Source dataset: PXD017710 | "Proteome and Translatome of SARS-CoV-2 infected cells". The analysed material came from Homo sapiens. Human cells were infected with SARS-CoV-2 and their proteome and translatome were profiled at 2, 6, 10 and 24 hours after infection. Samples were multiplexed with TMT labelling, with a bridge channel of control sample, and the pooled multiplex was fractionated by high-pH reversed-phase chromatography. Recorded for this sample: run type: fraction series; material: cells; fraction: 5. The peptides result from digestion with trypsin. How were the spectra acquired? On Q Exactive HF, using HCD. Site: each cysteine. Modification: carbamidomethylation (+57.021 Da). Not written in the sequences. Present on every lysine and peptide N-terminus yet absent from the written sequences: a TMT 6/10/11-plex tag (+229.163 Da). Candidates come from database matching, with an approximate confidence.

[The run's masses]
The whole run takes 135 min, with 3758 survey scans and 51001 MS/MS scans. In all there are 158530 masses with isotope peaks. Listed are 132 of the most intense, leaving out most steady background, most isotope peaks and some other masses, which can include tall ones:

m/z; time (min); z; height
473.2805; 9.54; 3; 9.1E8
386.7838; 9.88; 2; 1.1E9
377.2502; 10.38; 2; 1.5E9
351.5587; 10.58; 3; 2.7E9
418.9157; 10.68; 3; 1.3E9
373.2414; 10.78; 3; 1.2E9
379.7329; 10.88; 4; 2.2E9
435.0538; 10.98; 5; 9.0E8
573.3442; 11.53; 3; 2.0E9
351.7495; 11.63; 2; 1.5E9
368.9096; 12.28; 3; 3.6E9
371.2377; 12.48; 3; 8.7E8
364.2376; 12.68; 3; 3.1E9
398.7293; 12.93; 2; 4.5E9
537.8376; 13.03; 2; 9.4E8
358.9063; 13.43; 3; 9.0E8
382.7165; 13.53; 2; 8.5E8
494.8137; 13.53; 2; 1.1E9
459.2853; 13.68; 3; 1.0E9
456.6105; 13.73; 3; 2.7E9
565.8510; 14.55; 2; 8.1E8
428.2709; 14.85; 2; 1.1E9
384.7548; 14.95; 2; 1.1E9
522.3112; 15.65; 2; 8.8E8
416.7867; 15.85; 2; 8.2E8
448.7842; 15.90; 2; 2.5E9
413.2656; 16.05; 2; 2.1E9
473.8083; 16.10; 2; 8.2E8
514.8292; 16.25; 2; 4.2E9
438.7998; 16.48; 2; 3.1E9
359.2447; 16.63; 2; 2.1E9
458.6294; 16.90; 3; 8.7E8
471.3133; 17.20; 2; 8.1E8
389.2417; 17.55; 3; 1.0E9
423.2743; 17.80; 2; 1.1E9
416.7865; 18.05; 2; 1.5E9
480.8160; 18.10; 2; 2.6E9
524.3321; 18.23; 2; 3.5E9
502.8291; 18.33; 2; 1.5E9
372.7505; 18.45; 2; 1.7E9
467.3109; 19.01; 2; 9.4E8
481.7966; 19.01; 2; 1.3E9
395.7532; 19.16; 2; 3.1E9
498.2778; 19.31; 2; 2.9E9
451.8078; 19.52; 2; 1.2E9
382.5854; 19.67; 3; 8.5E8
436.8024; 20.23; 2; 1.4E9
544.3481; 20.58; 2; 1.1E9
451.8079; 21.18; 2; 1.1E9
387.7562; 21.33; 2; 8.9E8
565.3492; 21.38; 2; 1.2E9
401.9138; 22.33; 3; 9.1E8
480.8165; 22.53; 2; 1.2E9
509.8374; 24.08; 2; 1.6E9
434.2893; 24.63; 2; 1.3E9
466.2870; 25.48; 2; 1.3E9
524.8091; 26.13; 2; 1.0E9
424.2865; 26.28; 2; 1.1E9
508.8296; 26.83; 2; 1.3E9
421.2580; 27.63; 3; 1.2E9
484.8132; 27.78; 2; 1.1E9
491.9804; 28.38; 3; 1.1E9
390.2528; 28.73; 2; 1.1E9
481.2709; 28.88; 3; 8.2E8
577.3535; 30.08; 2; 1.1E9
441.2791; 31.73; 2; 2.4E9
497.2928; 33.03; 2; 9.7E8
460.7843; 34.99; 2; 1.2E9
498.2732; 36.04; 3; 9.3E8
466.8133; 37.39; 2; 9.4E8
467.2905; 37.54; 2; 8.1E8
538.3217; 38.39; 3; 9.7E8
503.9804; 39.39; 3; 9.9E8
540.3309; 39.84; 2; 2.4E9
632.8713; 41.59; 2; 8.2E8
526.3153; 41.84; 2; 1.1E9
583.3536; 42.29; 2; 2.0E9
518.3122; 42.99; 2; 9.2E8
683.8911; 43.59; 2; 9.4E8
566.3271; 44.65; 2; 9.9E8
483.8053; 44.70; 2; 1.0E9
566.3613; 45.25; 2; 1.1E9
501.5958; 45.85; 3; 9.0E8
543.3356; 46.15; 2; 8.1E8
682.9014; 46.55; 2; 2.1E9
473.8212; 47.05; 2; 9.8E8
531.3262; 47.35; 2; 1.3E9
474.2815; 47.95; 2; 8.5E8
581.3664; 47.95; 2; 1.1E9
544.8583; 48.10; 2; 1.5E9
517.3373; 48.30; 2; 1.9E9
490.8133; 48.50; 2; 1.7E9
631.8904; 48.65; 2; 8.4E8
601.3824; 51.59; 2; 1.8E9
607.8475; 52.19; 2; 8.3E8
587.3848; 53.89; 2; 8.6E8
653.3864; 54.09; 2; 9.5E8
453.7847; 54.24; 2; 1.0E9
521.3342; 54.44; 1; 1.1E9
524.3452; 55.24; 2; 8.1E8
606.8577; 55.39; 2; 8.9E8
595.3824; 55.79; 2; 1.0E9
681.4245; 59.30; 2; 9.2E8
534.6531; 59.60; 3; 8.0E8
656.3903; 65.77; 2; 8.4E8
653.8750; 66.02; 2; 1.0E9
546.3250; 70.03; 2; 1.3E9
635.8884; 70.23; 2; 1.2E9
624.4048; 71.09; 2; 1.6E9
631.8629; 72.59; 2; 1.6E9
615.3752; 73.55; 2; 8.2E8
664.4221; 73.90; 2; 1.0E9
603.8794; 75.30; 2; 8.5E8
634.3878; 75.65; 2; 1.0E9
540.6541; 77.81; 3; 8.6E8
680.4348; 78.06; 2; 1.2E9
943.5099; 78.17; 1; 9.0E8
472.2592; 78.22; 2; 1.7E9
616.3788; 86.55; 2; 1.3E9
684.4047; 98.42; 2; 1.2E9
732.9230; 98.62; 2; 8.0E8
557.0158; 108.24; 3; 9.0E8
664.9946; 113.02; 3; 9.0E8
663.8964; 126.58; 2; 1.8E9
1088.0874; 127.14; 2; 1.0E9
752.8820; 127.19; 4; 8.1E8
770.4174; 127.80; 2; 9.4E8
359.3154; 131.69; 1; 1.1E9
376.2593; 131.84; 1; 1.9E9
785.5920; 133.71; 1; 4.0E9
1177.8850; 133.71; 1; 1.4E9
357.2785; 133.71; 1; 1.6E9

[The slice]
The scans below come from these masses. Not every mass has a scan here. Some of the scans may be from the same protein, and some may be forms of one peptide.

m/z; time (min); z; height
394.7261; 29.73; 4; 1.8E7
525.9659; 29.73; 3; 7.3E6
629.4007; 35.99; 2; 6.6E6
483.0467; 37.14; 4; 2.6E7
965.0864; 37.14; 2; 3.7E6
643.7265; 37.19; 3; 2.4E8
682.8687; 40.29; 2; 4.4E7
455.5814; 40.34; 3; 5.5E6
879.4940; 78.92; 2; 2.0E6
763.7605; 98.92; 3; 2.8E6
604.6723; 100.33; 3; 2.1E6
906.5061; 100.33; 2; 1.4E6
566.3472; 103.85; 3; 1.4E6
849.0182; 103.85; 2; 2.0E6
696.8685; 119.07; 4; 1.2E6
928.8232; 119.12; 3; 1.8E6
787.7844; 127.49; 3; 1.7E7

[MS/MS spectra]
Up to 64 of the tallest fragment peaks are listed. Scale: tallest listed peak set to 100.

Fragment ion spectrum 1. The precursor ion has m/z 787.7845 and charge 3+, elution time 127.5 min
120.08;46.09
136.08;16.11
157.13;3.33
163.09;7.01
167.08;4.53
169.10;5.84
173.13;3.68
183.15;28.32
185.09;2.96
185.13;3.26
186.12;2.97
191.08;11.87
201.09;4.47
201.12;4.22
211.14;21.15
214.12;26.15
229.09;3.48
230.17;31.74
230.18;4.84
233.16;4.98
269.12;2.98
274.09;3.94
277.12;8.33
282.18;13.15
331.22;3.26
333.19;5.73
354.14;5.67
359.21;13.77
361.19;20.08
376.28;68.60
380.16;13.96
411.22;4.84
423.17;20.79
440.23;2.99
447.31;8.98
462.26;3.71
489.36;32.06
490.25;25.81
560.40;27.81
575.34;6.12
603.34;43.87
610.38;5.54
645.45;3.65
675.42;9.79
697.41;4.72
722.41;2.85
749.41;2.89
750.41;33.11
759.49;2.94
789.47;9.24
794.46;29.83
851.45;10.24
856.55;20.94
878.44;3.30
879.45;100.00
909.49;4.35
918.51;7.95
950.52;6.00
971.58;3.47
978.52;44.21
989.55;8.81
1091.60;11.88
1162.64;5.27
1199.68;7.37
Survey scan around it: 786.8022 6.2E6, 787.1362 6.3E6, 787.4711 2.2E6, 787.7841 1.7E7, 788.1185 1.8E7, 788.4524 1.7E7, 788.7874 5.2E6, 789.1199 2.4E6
Peaks accounted for:
* 120.08 = imm. F
* 157.13 = LA-CO internal
* 169.10 = AP internal
* 183.15 = PL-CO internal
* 185.13 = LA internal
* 201.09 = AE internal
* 211.14 = PL internal
* 230.17 = whole tag
* 277.12 = FE internal
* 282.18 = LAP internal
* 331.22 = a1+
* 359.21 = b1+
* 376.28 = y1+
* 411.22 = PLAE internal
* 462.26 = a2+
* 489.36 = y2+
* 490.25 = b2+
* 560.40 = y3+
* 575.34 = a3+
* 603.34 = b3+
* 675.42 = y4+
* 722.41 = a4+
* 750.41 = b4+
* 789.47 = y5+
* 851.45 = a5+
* 879.45 = b5+
* 918.51 = y6+
* 950.52 = a6+
* 978.52 = b6+
* 989.55 = y7+
* 1091.60 = b7+
* 1162.64 = b8+
* 1199.68 = y9+
Best hit: EMIFEVLAPLAENDAIK
Confidence in the match: good
Source protein: Rap1 GTPase-GDP dissociation stimulator 1 (RAP1GDS1, P52306)

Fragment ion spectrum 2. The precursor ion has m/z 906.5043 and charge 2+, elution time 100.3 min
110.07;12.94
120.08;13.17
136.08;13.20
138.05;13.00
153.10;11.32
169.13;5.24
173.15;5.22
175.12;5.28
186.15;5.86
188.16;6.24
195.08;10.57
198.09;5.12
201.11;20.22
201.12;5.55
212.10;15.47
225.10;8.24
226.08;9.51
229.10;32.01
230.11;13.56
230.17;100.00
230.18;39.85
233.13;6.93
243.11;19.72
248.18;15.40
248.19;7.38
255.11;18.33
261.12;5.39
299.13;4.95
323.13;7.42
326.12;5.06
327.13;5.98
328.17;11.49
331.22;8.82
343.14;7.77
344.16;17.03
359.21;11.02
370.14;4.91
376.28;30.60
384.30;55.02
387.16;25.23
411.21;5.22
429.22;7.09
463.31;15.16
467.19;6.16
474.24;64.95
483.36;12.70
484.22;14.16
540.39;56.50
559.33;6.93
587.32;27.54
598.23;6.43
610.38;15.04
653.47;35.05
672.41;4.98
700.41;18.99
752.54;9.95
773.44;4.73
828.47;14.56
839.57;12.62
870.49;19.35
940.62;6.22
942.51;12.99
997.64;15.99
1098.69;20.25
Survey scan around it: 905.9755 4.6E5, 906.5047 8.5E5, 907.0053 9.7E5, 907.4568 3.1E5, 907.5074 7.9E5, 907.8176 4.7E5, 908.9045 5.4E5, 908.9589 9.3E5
Peaks accounted for:
* 120.08 = imm. F
* 136.08 = imm. Y
* 230.17 = whole tag
* 331.22 = a1+
* 359.21 = b1+
* 376.28 = y1+
* 463.31 = y2+
* 474.24 = b2+
* 559.33 = a3+
* 587.32 = b3+
* 610.38 = y3+
* 672.41 = a4+
* 700.41 = b4+
* 773.44 = y4+
* 828.47 = b5+
* 870.49 = y5+
* 942.51 = b6+
Best hit: EDLLQNPYFSK
Confidence in the match: firm
Source protein: HAUS augmin-like complex subunit 4 (HAUS4, Q9H6D7)

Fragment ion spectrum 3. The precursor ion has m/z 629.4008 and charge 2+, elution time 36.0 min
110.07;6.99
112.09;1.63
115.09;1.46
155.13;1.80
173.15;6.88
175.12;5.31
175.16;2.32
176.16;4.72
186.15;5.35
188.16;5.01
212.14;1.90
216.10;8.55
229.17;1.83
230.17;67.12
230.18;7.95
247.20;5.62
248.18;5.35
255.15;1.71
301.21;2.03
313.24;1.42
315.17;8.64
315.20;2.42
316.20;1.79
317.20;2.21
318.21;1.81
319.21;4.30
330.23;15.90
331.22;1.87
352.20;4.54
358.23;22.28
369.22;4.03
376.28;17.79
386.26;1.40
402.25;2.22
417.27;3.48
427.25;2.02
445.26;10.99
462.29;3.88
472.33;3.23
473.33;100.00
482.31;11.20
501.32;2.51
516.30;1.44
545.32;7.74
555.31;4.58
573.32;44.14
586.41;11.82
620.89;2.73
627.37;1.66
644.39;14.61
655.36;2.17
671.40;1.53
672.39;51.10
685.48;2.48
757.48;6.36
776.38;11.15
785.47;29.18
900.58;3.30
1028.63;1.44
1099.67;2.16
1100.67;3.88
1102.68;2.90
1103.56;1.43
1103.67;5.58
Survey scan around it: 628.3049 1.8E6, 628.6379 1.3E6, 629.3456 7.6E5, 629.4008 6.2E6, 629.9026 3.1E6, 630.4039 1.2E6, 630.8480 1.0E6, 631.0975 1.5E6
Peaks accounted for:
* 216.10 = SQ internal
* 230.17 = whole tag
* 315.17 = SQV internal
* 330.23 = a1+
* 358.23 = b1+
* 376.28 = y1+
* 417.27 = a2+
* 427.25 = b2-H2O+
* 445.26 = b2+
* 473.33 = y2+
* 545.32 = a3+
* 555.31 = b3-H2O+
* 573.32 = b3+
* 586.41 = y3+
* 620.89 = prec-NH3++
* 644.39 = a4+
* 655.36 = b4-NH3+
* 672.39 = b4+
* 685.48 = y4+
* 757.48 = a5+
* 785.47 = b5+
* 900.58 = y6+
Best hit: QSQVIPK
Confidence in the match: firm
Source protein: Glutamyl-tRNA(Gln) amidotransferase subunit B, mitochondrial (GATB, O75879)

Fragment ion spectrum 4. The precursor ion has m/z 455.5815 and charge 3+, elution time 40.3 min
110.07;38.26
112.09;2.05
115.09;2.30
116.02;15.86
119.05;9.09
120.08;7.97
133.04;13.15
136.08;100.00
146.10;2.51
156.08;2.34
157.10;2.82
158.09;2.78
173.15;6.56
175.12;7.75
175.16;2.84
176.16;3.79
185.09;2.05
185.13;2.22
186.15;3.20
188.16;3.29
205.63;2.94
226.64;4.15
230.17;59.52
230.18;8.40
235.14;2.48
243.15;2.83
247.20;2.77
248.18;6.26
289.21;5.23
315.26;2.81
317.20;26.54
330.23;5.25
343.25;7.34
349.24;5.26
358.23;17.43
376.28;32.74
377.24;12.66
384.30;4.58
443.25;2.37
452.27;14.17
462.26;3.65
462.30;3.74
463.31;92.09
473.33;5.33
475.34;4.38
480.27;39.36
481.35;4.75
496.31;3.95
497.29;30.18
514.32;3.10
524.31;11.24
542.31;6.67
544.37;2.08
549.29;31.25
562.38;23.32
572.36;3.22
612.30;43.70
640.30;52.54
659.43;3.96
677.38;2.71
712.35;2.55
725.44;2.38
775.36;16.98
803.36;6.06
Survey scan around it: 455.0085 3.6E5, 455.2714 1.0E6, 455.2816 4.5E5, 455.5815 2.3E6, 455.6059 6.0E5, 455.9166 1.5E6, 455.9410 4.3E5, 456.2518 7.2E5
Peaks accounted for:
* 133.04 = imm. C(cam)
* 136.08 = imm. Y
* 230.17 = whole tag
* 289.21 = a1+
* 317.20 = b1+
* 376.28 = y1+
* 452.27 = a2+
* 462.26 = b2-H2O+
* 463.31 = y2+
* 480.27 = b2+
* 544.37 = y3-H2O+
* 562.38 = y3+
* 612.30 = a3+
* 640.30 = b3+
* 725.44 = y4+
* 775.36 = a4+
* 803.36 = b4+
Best hit: SYCYVSK
Confidence in the match: firm
Source protein: Isopentenyl-diphosphate Delta-isomerase 1 (IDI1, Q13907)

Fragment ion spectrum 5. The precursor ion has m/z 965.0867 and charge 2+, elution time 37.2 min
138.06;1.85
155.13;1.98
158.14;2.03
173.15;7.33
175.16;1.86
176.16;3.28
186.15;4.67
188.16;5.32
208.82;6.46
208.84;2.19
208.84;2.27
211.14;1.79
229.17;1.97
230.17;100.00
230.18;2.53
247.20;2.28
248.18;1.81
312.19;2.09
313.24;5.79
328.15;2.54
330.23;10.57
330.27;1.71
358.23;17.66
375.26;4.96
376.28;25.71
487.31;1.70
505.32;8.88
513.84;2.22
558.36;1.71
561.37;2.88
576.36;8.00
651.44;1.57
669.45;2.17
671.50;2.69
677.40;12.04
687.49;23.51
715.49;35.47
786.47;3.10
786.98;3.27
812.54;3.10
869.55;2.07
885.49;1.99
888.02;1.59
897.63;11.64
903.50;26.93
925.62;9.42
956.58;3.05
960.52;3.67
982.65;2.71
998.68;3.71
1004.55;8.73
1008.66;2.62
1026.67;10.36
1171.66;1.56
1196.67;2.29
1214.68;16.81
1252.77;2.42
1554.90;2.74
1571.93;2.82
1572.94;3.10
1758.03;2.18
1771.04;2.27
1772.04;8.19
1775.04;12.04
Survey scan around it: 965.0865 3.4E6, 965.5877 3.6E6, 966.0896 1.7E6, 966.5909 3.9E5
Peaks accounted for:
* 211.14 = PI internal
* 230.17 = whole tag
* 312.19 = PIT internal
* 328.15 = TPE internal
* 330.23 = a1+
* 358.23 = b1+
* 376.28 = y1+
* 487.31 = y2-H2O+
* 505.32 = y2+
* 513.84 = b5++
* 576.36 = y3+
* 669.45 = KPIT internal
* 677.40 = y4+
* 687.49 = a2+
* 715.49 = b2+
* 786.47 = y10++
* 786.98 = y10++ 13C
* 812.54 = b3+
* 885.49 = y6-H2O+
* 897.63 = a4+
* 903.50 = y6+
* 925.62 = b4+
* 956.58 = prec-NH3++
* 998.68 = a5+
* 1004.55 = y7+
* 1008.66 = b5-H2O+
* 1026.67 = b5+
* 1196.67 = y9-H2O+
* 1214.68 = y9+
* 1252.77 = b7+
* 1571.93 = y10+
* 1572.94 = y10+ 13C
Best hit: QKPITPETAEK
Confidence in the match: firm
Source protein: Cell division control protein 42 homolog (CDC42, P60953)

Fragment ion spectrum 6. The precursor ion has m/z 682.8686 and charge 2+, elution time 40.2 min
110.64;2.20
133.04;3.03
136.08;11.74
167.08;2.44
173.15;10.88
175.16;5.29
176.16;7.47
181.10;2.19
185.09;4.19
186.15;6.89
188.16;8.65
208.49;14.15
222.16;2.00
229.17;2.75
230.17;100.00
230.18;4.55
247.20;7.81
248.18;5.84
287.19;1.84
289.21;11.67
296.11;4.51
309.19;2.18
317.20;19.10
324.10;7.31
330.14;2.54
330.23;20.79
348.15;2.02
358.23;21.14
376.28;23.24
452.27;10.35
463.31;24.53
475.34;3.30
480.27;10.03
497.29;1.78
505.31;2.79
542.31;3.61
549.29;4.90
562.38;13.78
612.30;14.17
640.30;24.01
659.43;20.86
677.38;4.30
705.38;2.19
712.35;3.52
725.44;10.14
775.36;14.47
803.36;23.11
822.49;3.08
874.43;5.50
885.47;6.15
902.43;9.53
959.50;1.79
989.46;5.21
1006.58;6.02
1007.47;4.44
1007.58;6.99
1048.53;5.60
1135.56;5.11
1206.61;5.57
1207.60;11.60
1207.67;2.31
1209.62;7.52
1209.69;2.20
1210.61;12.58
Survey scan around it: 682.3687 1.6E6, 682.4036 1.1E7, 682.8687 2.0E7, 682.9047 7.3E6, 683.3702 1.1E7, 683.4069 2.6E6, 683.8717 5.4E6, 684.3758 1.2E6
Same neutral mass as scan 4, in a different charge state and at about the same time. Shared peaks include scan 4's b1+, b2+, b3+, b4+, y1+, y2+, y3+ and y4+.
Peaks accounted for:
* 133.04 = imm. C(cam)
* 136.08 = imm. Y
* 230.17 = whole tag
* 289.21 = a1+
* 317.20 = b1+
* 376.28 = y1+
* 452.27 = a2+
* 463.31 = y2+
* 480.27 = b2+
* 562.38 = y3+
* 612.30 = a3+
* 640.30 = b3+
* 725.44 = y4+
* 775.36 = a4+
* 803.36 = b4+
* 874.43 = a5+
* 885.47 = y5+
* 902.43 = b5+
* 989.46 = b6+
* 1048.53 = y6+
Best hit: SYCYVSK
Confidence in the match: firm
Source protein: Isopentenyl-diphosphate Delta-isomerase 1 (IDI1, Q13907)
Probably mixed in: QPSYPSVK/2 at m/z 682.40, with y2+ 475.34, b3+ 542.31, y4+ 659.43, b4+ 705.38, y5+ 822.49, y7+ 1006.58

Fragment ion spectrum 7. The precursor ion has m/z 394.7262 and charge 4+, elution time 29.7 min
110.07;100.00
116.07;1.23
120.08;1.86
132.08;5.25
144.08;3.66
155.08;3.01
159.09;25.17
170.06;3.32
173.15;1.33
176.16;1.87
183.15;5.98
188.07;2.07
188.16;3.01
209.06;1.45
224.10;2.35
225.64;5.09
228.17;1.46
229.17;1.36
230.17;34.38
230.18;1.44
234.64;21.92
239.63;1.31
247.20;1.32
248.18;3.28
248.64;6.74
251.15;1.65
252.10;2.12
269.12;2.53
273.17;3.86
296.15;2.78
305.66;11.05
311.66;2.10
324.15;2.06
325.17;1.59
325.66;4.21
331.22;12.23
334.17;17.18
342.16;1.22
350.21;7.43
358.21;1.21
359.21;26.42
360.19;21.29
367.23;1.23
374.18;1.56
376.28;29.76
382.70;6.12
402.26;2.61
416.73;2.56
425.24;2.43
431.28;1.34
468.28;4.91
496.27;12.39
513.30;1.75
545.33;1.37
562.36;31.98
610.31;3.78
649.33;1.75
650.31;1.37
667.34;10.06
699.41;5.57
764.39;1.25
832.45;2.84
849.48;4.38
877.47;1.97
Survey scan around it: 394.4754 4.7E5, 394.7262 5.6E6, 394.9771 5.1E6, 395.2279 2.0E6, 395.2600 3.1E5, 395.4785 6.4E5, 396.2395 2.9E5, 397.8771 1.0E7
Peaks accounted for:
* 110.07 = imm. H
* 155.08 = GP internal
* 159.09 = imm. W
* 230.17 = whole tag
* 239.63 = b2-H2O++
* 248.64 = b2++
* 251.15 = IH internal
* 269.12 = NGP internal
* 273.17 = y2-NH3++
* 296.15 = HW-CO internal
* 305.66 = b3++
* 324.15 = HW internal
* 325.17 = b4-H2O++
* 325.66 = b4-NH3++
* 331.22 = a1+
* 334.17 = b4++
* 350.21 = y3++
* 359.21 = b1+
* 374.18 = b5-NH3++
* 376.28 = y1+
* 382.70 = b5++
* 468.28 = a2+
* 496.27 = b2+
* 545.33 = y2-NH3+
* 562.36 = y2+
* 610.31 = b3+
* 649.33 = b4-H2O+
* 650.31 = b4-NH3+
* 667.34 = b4+
* 699.41 = y3+
* 764.39 = b5+
* 849.48 = a6+
* 877.47 = b6+
Best hit: EHNGPIHWK
Confidence in the match: firm
Source protein: Carbonic anhydrase 13 (CA13, Q8N1Q1)

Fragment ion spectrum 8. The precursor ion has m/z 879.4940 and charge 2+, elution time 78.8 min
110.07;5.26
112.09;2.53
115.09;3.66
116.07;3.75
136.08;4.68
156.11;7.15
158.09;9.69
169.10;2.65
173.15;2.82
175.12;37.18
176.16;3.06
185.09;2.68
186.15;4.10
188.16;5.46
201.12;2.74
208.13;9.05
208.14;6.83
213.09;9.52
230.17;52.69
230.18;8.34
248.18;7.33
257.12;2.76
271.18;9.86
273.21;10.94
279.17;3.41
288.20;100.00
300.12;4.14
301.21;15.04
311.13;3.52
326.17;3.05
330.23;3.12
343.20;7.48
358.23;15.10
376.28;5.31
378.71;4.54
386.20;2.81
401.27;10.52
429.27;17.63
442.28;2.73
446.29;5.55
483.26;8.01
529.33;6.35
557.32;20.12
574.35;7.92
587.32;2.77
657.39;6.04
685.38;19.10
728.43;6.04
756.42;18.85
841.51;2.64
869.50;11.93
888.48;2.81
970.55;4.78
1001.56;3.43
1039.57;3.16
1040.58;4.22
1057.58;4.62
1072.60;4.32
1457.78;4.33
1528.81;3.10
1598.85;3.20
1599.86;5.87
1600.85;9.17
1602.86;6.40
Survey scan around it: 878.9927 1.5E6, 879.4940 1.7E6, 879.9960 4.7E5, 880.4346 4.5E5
Peaks accounted for:
* 112.09 = imm. R-NH3
* 158.09 = y1-NH3+
* 175.12 = y1+
* 185.09 = SP internal
* 201.12 = SL internal
* 213.09 = PD internal
* 230.17 = whole tag
* 257.12 = QQ internal
* 271.18 = y2-NH3+
* 273.21 = a1+
* 288.20 = y2+
* 300.12 = SPD internal
* 301.21 = b1+
* 326.17 = PDL internal
* 330.23 = a2+
* 358.23 = b2+
* 386.20 = y3-NH3+
* 401.27 = a3+
* 429.27 = b3+
* 483.26 = y4-NH3+
* 529.33 = a4+
* 557.32 = b4+
* 587.32 = y5+
* 657.39 = a5+
* 685.38 = b5+
* 728.43 = a6+
* 756.42 = b6+
* 841.51 = a7+
* 869.50 = b7+
* 888.48 = y8+
* 970.55 = b8+
* 1001.56 = y9+
* 1039.57 = b9-H2O+
* 1040.58 = b9-H2O+ 13C
* 1057.58 = b9+
* 1072.60 = y10+
Best hit: AGAQQALTSLSPDLR selected as M+1
Confidence in the match: firm
Source protein: Xylulose kinase (XYLB, O75191)

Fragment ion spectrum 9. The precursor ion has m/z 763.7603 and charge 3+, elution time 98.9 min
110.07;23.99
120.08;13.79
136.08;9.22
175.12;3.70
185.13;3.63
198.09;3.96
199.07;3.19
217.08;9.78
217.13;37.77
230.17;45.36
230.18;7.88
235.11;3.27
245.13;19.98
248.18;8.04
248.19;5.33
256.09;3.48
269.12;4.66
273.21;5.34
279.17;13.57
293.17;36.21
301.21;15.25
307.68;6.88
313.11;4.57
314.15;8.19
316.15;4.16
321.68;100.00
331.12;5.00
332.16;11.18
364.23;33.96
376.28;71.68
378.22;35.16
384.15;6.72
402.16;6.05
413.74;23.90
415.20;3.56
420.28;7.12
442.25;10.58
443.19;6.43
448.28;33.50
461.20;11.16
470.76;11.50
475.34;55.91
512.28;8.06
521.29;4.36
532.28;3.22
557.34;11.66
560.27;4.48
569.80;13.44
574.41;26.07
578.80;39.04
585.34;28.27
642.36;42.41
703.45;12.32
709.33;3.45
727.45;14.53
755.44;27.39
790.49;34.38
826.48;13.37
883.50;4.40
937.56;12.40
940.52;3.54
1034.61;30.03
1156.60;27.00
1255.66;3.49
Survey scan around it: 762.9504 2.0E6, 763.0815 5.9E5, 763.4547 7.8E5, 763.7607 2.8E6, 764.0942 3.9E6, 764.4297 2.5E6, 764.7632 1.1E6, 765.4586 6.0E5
Peaks accounted for:
* 110.07 = imm. H
* 120.08 = imm. F
* 185.13 = LA internal
* 199.07 = TD-H2O internal
* 217.08 = TD internal
* 217.13 = PF-CO internal
* 230.17 = whole tag
* 235.11 = FS internal
* 245.13 = PF internal
* 273.21 = a1+
* 293.17 = b3++
* 301.21 = b1+
* 314.15 = PFS-H2O internal
* 316.15 = TDV internal
* 321.68 = b4++
* 331.12 = GGTD internal
* 332.16 = PFS internal
* 376.28 = y1+
* 378.22 = b5++
* 413.74 = b6++
* 420.28 = a2+
* 442.25 = b7++
* 448.28 = b2+
* 461.20 = PFSE internal
* 470.76 = b8++
* 475.34 = y2+
* 512.28 = b9-H2O++
* 521.29 = b9++
* 557.34 = a3+
* 560.27 = PFSEV internal
* 569.80 = b10-H2O++
* 574.41 = y3+
* 578.80 = b10++
* 585.34 = b3+
* 642.36 = b4+
* 703.45 = y4+
* 727.45 = a5+
* 755.44 = b5+
* 790.49 = y5+
* 826.48 = b6+
* 883.50 = b7+
* 937.56 = y6+
* 940.52 = b8+
* 1034.61 = y7+
* 1156.60 = b10+
* 1255.66 = b11+
Best hit: AFHGLAGGTDVPFSEVVK
Confidence in the match: firm
Source protein: Xylulose kinase (XYLB, O75191)

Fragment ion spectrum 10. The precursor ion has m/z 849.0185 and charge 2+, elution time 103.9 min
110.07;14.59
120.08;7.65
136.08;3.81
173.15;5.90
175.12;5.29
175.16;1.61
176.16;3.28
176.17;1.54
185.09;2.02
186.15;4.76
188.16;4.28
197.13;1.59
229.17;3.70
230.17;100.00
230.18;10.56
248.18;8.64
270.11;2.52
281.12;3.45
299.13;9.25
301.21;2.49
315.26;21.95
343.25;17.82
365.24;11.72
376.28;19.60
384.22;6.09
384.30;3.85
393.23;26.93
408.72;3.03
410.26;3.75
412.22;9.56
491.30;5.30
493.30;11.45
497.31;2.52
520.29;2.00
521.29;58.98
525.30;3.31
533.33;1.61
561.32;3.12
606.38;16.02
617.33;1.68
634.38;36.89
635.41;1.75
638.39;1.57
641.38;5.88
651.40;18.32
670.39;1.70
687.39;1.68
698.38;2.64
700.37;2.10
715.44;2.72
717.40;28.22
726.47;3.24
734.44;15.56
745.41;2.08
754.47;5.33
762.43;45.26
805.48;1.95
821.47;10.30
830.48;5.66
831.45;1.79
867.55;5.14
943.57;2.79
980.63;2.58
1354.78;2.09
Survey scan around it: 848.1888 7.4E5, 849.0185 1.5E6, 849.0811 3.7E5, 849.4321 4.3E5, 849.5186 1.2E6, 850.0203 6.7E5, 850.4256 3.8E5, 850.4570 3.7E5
Peaks accounted for:
* 230.17 = whole tag
* 315.26 = a1+
* 343.25 = b1+
* 376.28 = y1+
* 491.30 = y2+
* 641.38 = b4+
* 700.37 = y4-NH3+
* 717.40 = y4+
* 726.47 = a5+
* 754.47 = b5+
* 830.48 = y5+
* 867.55 = b6+
* 943.57 = y6+
* 980.63 = b7+
* 1354.78 = y10+
Best hit: IPSNILLPEDK
Confidence in the match: firm
Source protein: Protein MIS12 homolog (MIS12, Q9H081)

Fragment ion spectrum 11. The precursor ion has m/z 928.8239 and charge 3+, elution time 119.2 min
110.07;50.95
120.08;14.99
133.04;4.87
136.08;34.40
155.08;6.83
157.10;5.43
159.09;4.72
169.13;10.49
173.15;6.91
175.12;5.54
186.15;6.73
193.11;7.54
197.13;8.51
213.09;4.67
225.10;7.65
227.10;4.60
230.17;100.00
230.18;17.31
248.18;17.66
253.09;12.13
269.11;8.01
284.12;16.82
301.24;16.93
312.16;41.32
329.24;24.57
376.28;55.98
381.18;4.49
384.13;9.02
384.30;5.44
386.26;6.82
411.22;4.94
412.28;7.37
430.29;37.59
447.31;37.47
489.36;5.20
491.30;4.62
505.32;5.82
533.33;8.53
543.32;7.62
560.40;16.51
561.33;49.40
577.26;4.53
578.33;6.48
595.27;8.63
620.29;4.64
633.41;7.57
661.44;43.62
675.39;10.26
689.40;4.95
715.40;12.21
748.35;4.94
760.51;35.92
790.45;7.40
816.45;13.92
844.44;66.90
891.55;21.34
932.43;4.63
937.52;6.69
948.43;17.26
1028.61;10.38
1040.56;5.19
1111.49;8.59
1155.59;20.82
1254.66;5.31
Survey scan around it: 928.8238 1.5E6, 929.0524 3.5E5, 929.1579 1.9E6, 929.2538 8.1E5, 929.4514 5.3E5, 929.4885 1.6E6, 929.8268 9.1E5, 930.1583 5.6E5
Peaks accounted for:
* 110.07 = imm. H
* 133.04 = imm. C(cam)
* 155.08 = PG internal
* 157.10 = GV internal
* 169.13 = PV-CO internal
* 197.13 = PV internal
* 225.10 = DH-CO internal
* 227.10 = EP internal
* 230.17 = whole tag
* 253.09 = DH internal
* 269.11 = HM internal
* 284.12 = PGE internal
* 301.24 = a1+
* 312.16 = PVD internal
* 329.24 = b1+
* 376.28 = y1+
* 381.18 = PGEP internal
* 384.13 = DHM internal
* 411.22 = PVDV internal
* 412.28 = b2-H2O+
* 430.29 = b2+
* 447.31 = y2+
* 533.33 = a3+
* 543.32 = b3-H2O+
* 560.40 = y3+
* 561.33 = b3+
* 595.27 = PGEPVD internal
* 661.44 = y4+
* 715.40 = b5+
* 760.51 = y5+
* 816.45 = a6+
* 844.44 = b6+
* 891.55 = y6+
* 1028.61 = y7+
* 1040.56 = b8+
* 1155.59 = b9+
* 1254.66 = b10+
Best hit: VTMPGEPVDVACGVDHMVTLAK
Confidence in the match: firm
Source protein: RCC1-like G exchanging factor-like protein (RCC1L, Q96I51)

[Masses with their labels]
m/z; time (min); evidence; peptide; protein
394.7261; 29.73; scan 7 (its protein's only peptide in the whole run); EHNGPIHWK; CA13 (rests on one peptide)
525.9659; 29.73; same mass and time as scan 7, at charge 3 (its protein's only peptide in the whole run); EHNGPIHWK; CA13 (rests on one peptide)
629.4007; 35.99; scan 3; QSQVIPK; GATB
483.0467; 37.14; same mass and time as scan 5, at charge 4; QKPITPETAEK; CDC42
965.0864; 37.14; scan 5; QKPITPETAEK; CDC42
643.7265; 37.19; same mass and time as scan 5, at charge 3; QKPITPETAEK; CDC42
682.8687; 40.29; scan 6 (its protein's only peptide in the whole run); SYCYVSK; IDI1 (rests on one peptide)
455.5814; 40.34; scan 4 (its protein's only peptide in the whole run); SYCYVSK; IDI1 (rests on one peptide)
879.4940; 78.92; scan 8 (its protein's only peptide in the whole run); AGAQQALTSLSPDLR selected as M+1; XYLB (rests on one peptide)
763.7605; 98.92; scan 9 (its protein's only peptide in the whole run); AFHGLAGGTDVPFSEVVK; XYLB (rests on one peptide)
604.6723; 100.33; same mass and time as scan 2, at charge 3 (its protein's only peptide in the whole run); EDLLQNPYFSK; HAUS4 (rests on one peptide)
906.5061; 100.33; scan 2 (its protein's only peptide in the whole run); EDLLQNPYFSK; HAUS4 (rests on one peptide)
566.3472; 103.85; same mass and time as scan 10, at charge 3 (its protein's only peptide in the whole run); IPSNILLPEDK; MIS12 (rests on one peptide)
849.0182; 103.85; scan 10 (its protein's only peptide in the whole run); IPSNILLPEDK; MIS12 (rests on one peptide)
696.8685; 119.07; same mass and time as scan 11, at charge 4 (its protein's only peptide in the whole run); VTMPGEPVDVACGVDHMVTLAK; RCC1L (rests on one peptide)
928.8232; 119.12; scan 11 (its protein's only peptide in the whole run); VTMPGEPVDVACGVDHMVTLAK; RCC1L (rests on one peptide)
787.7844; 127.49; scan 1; EMIFEVLAPLAENDAIK; RAP1GDS1

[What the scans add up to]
- Scans 8 and 9: 2 peptides of Xylulose kinase (XYLB, O75191). These scans cover residues 106-120 and 477-494 of its 536 residues.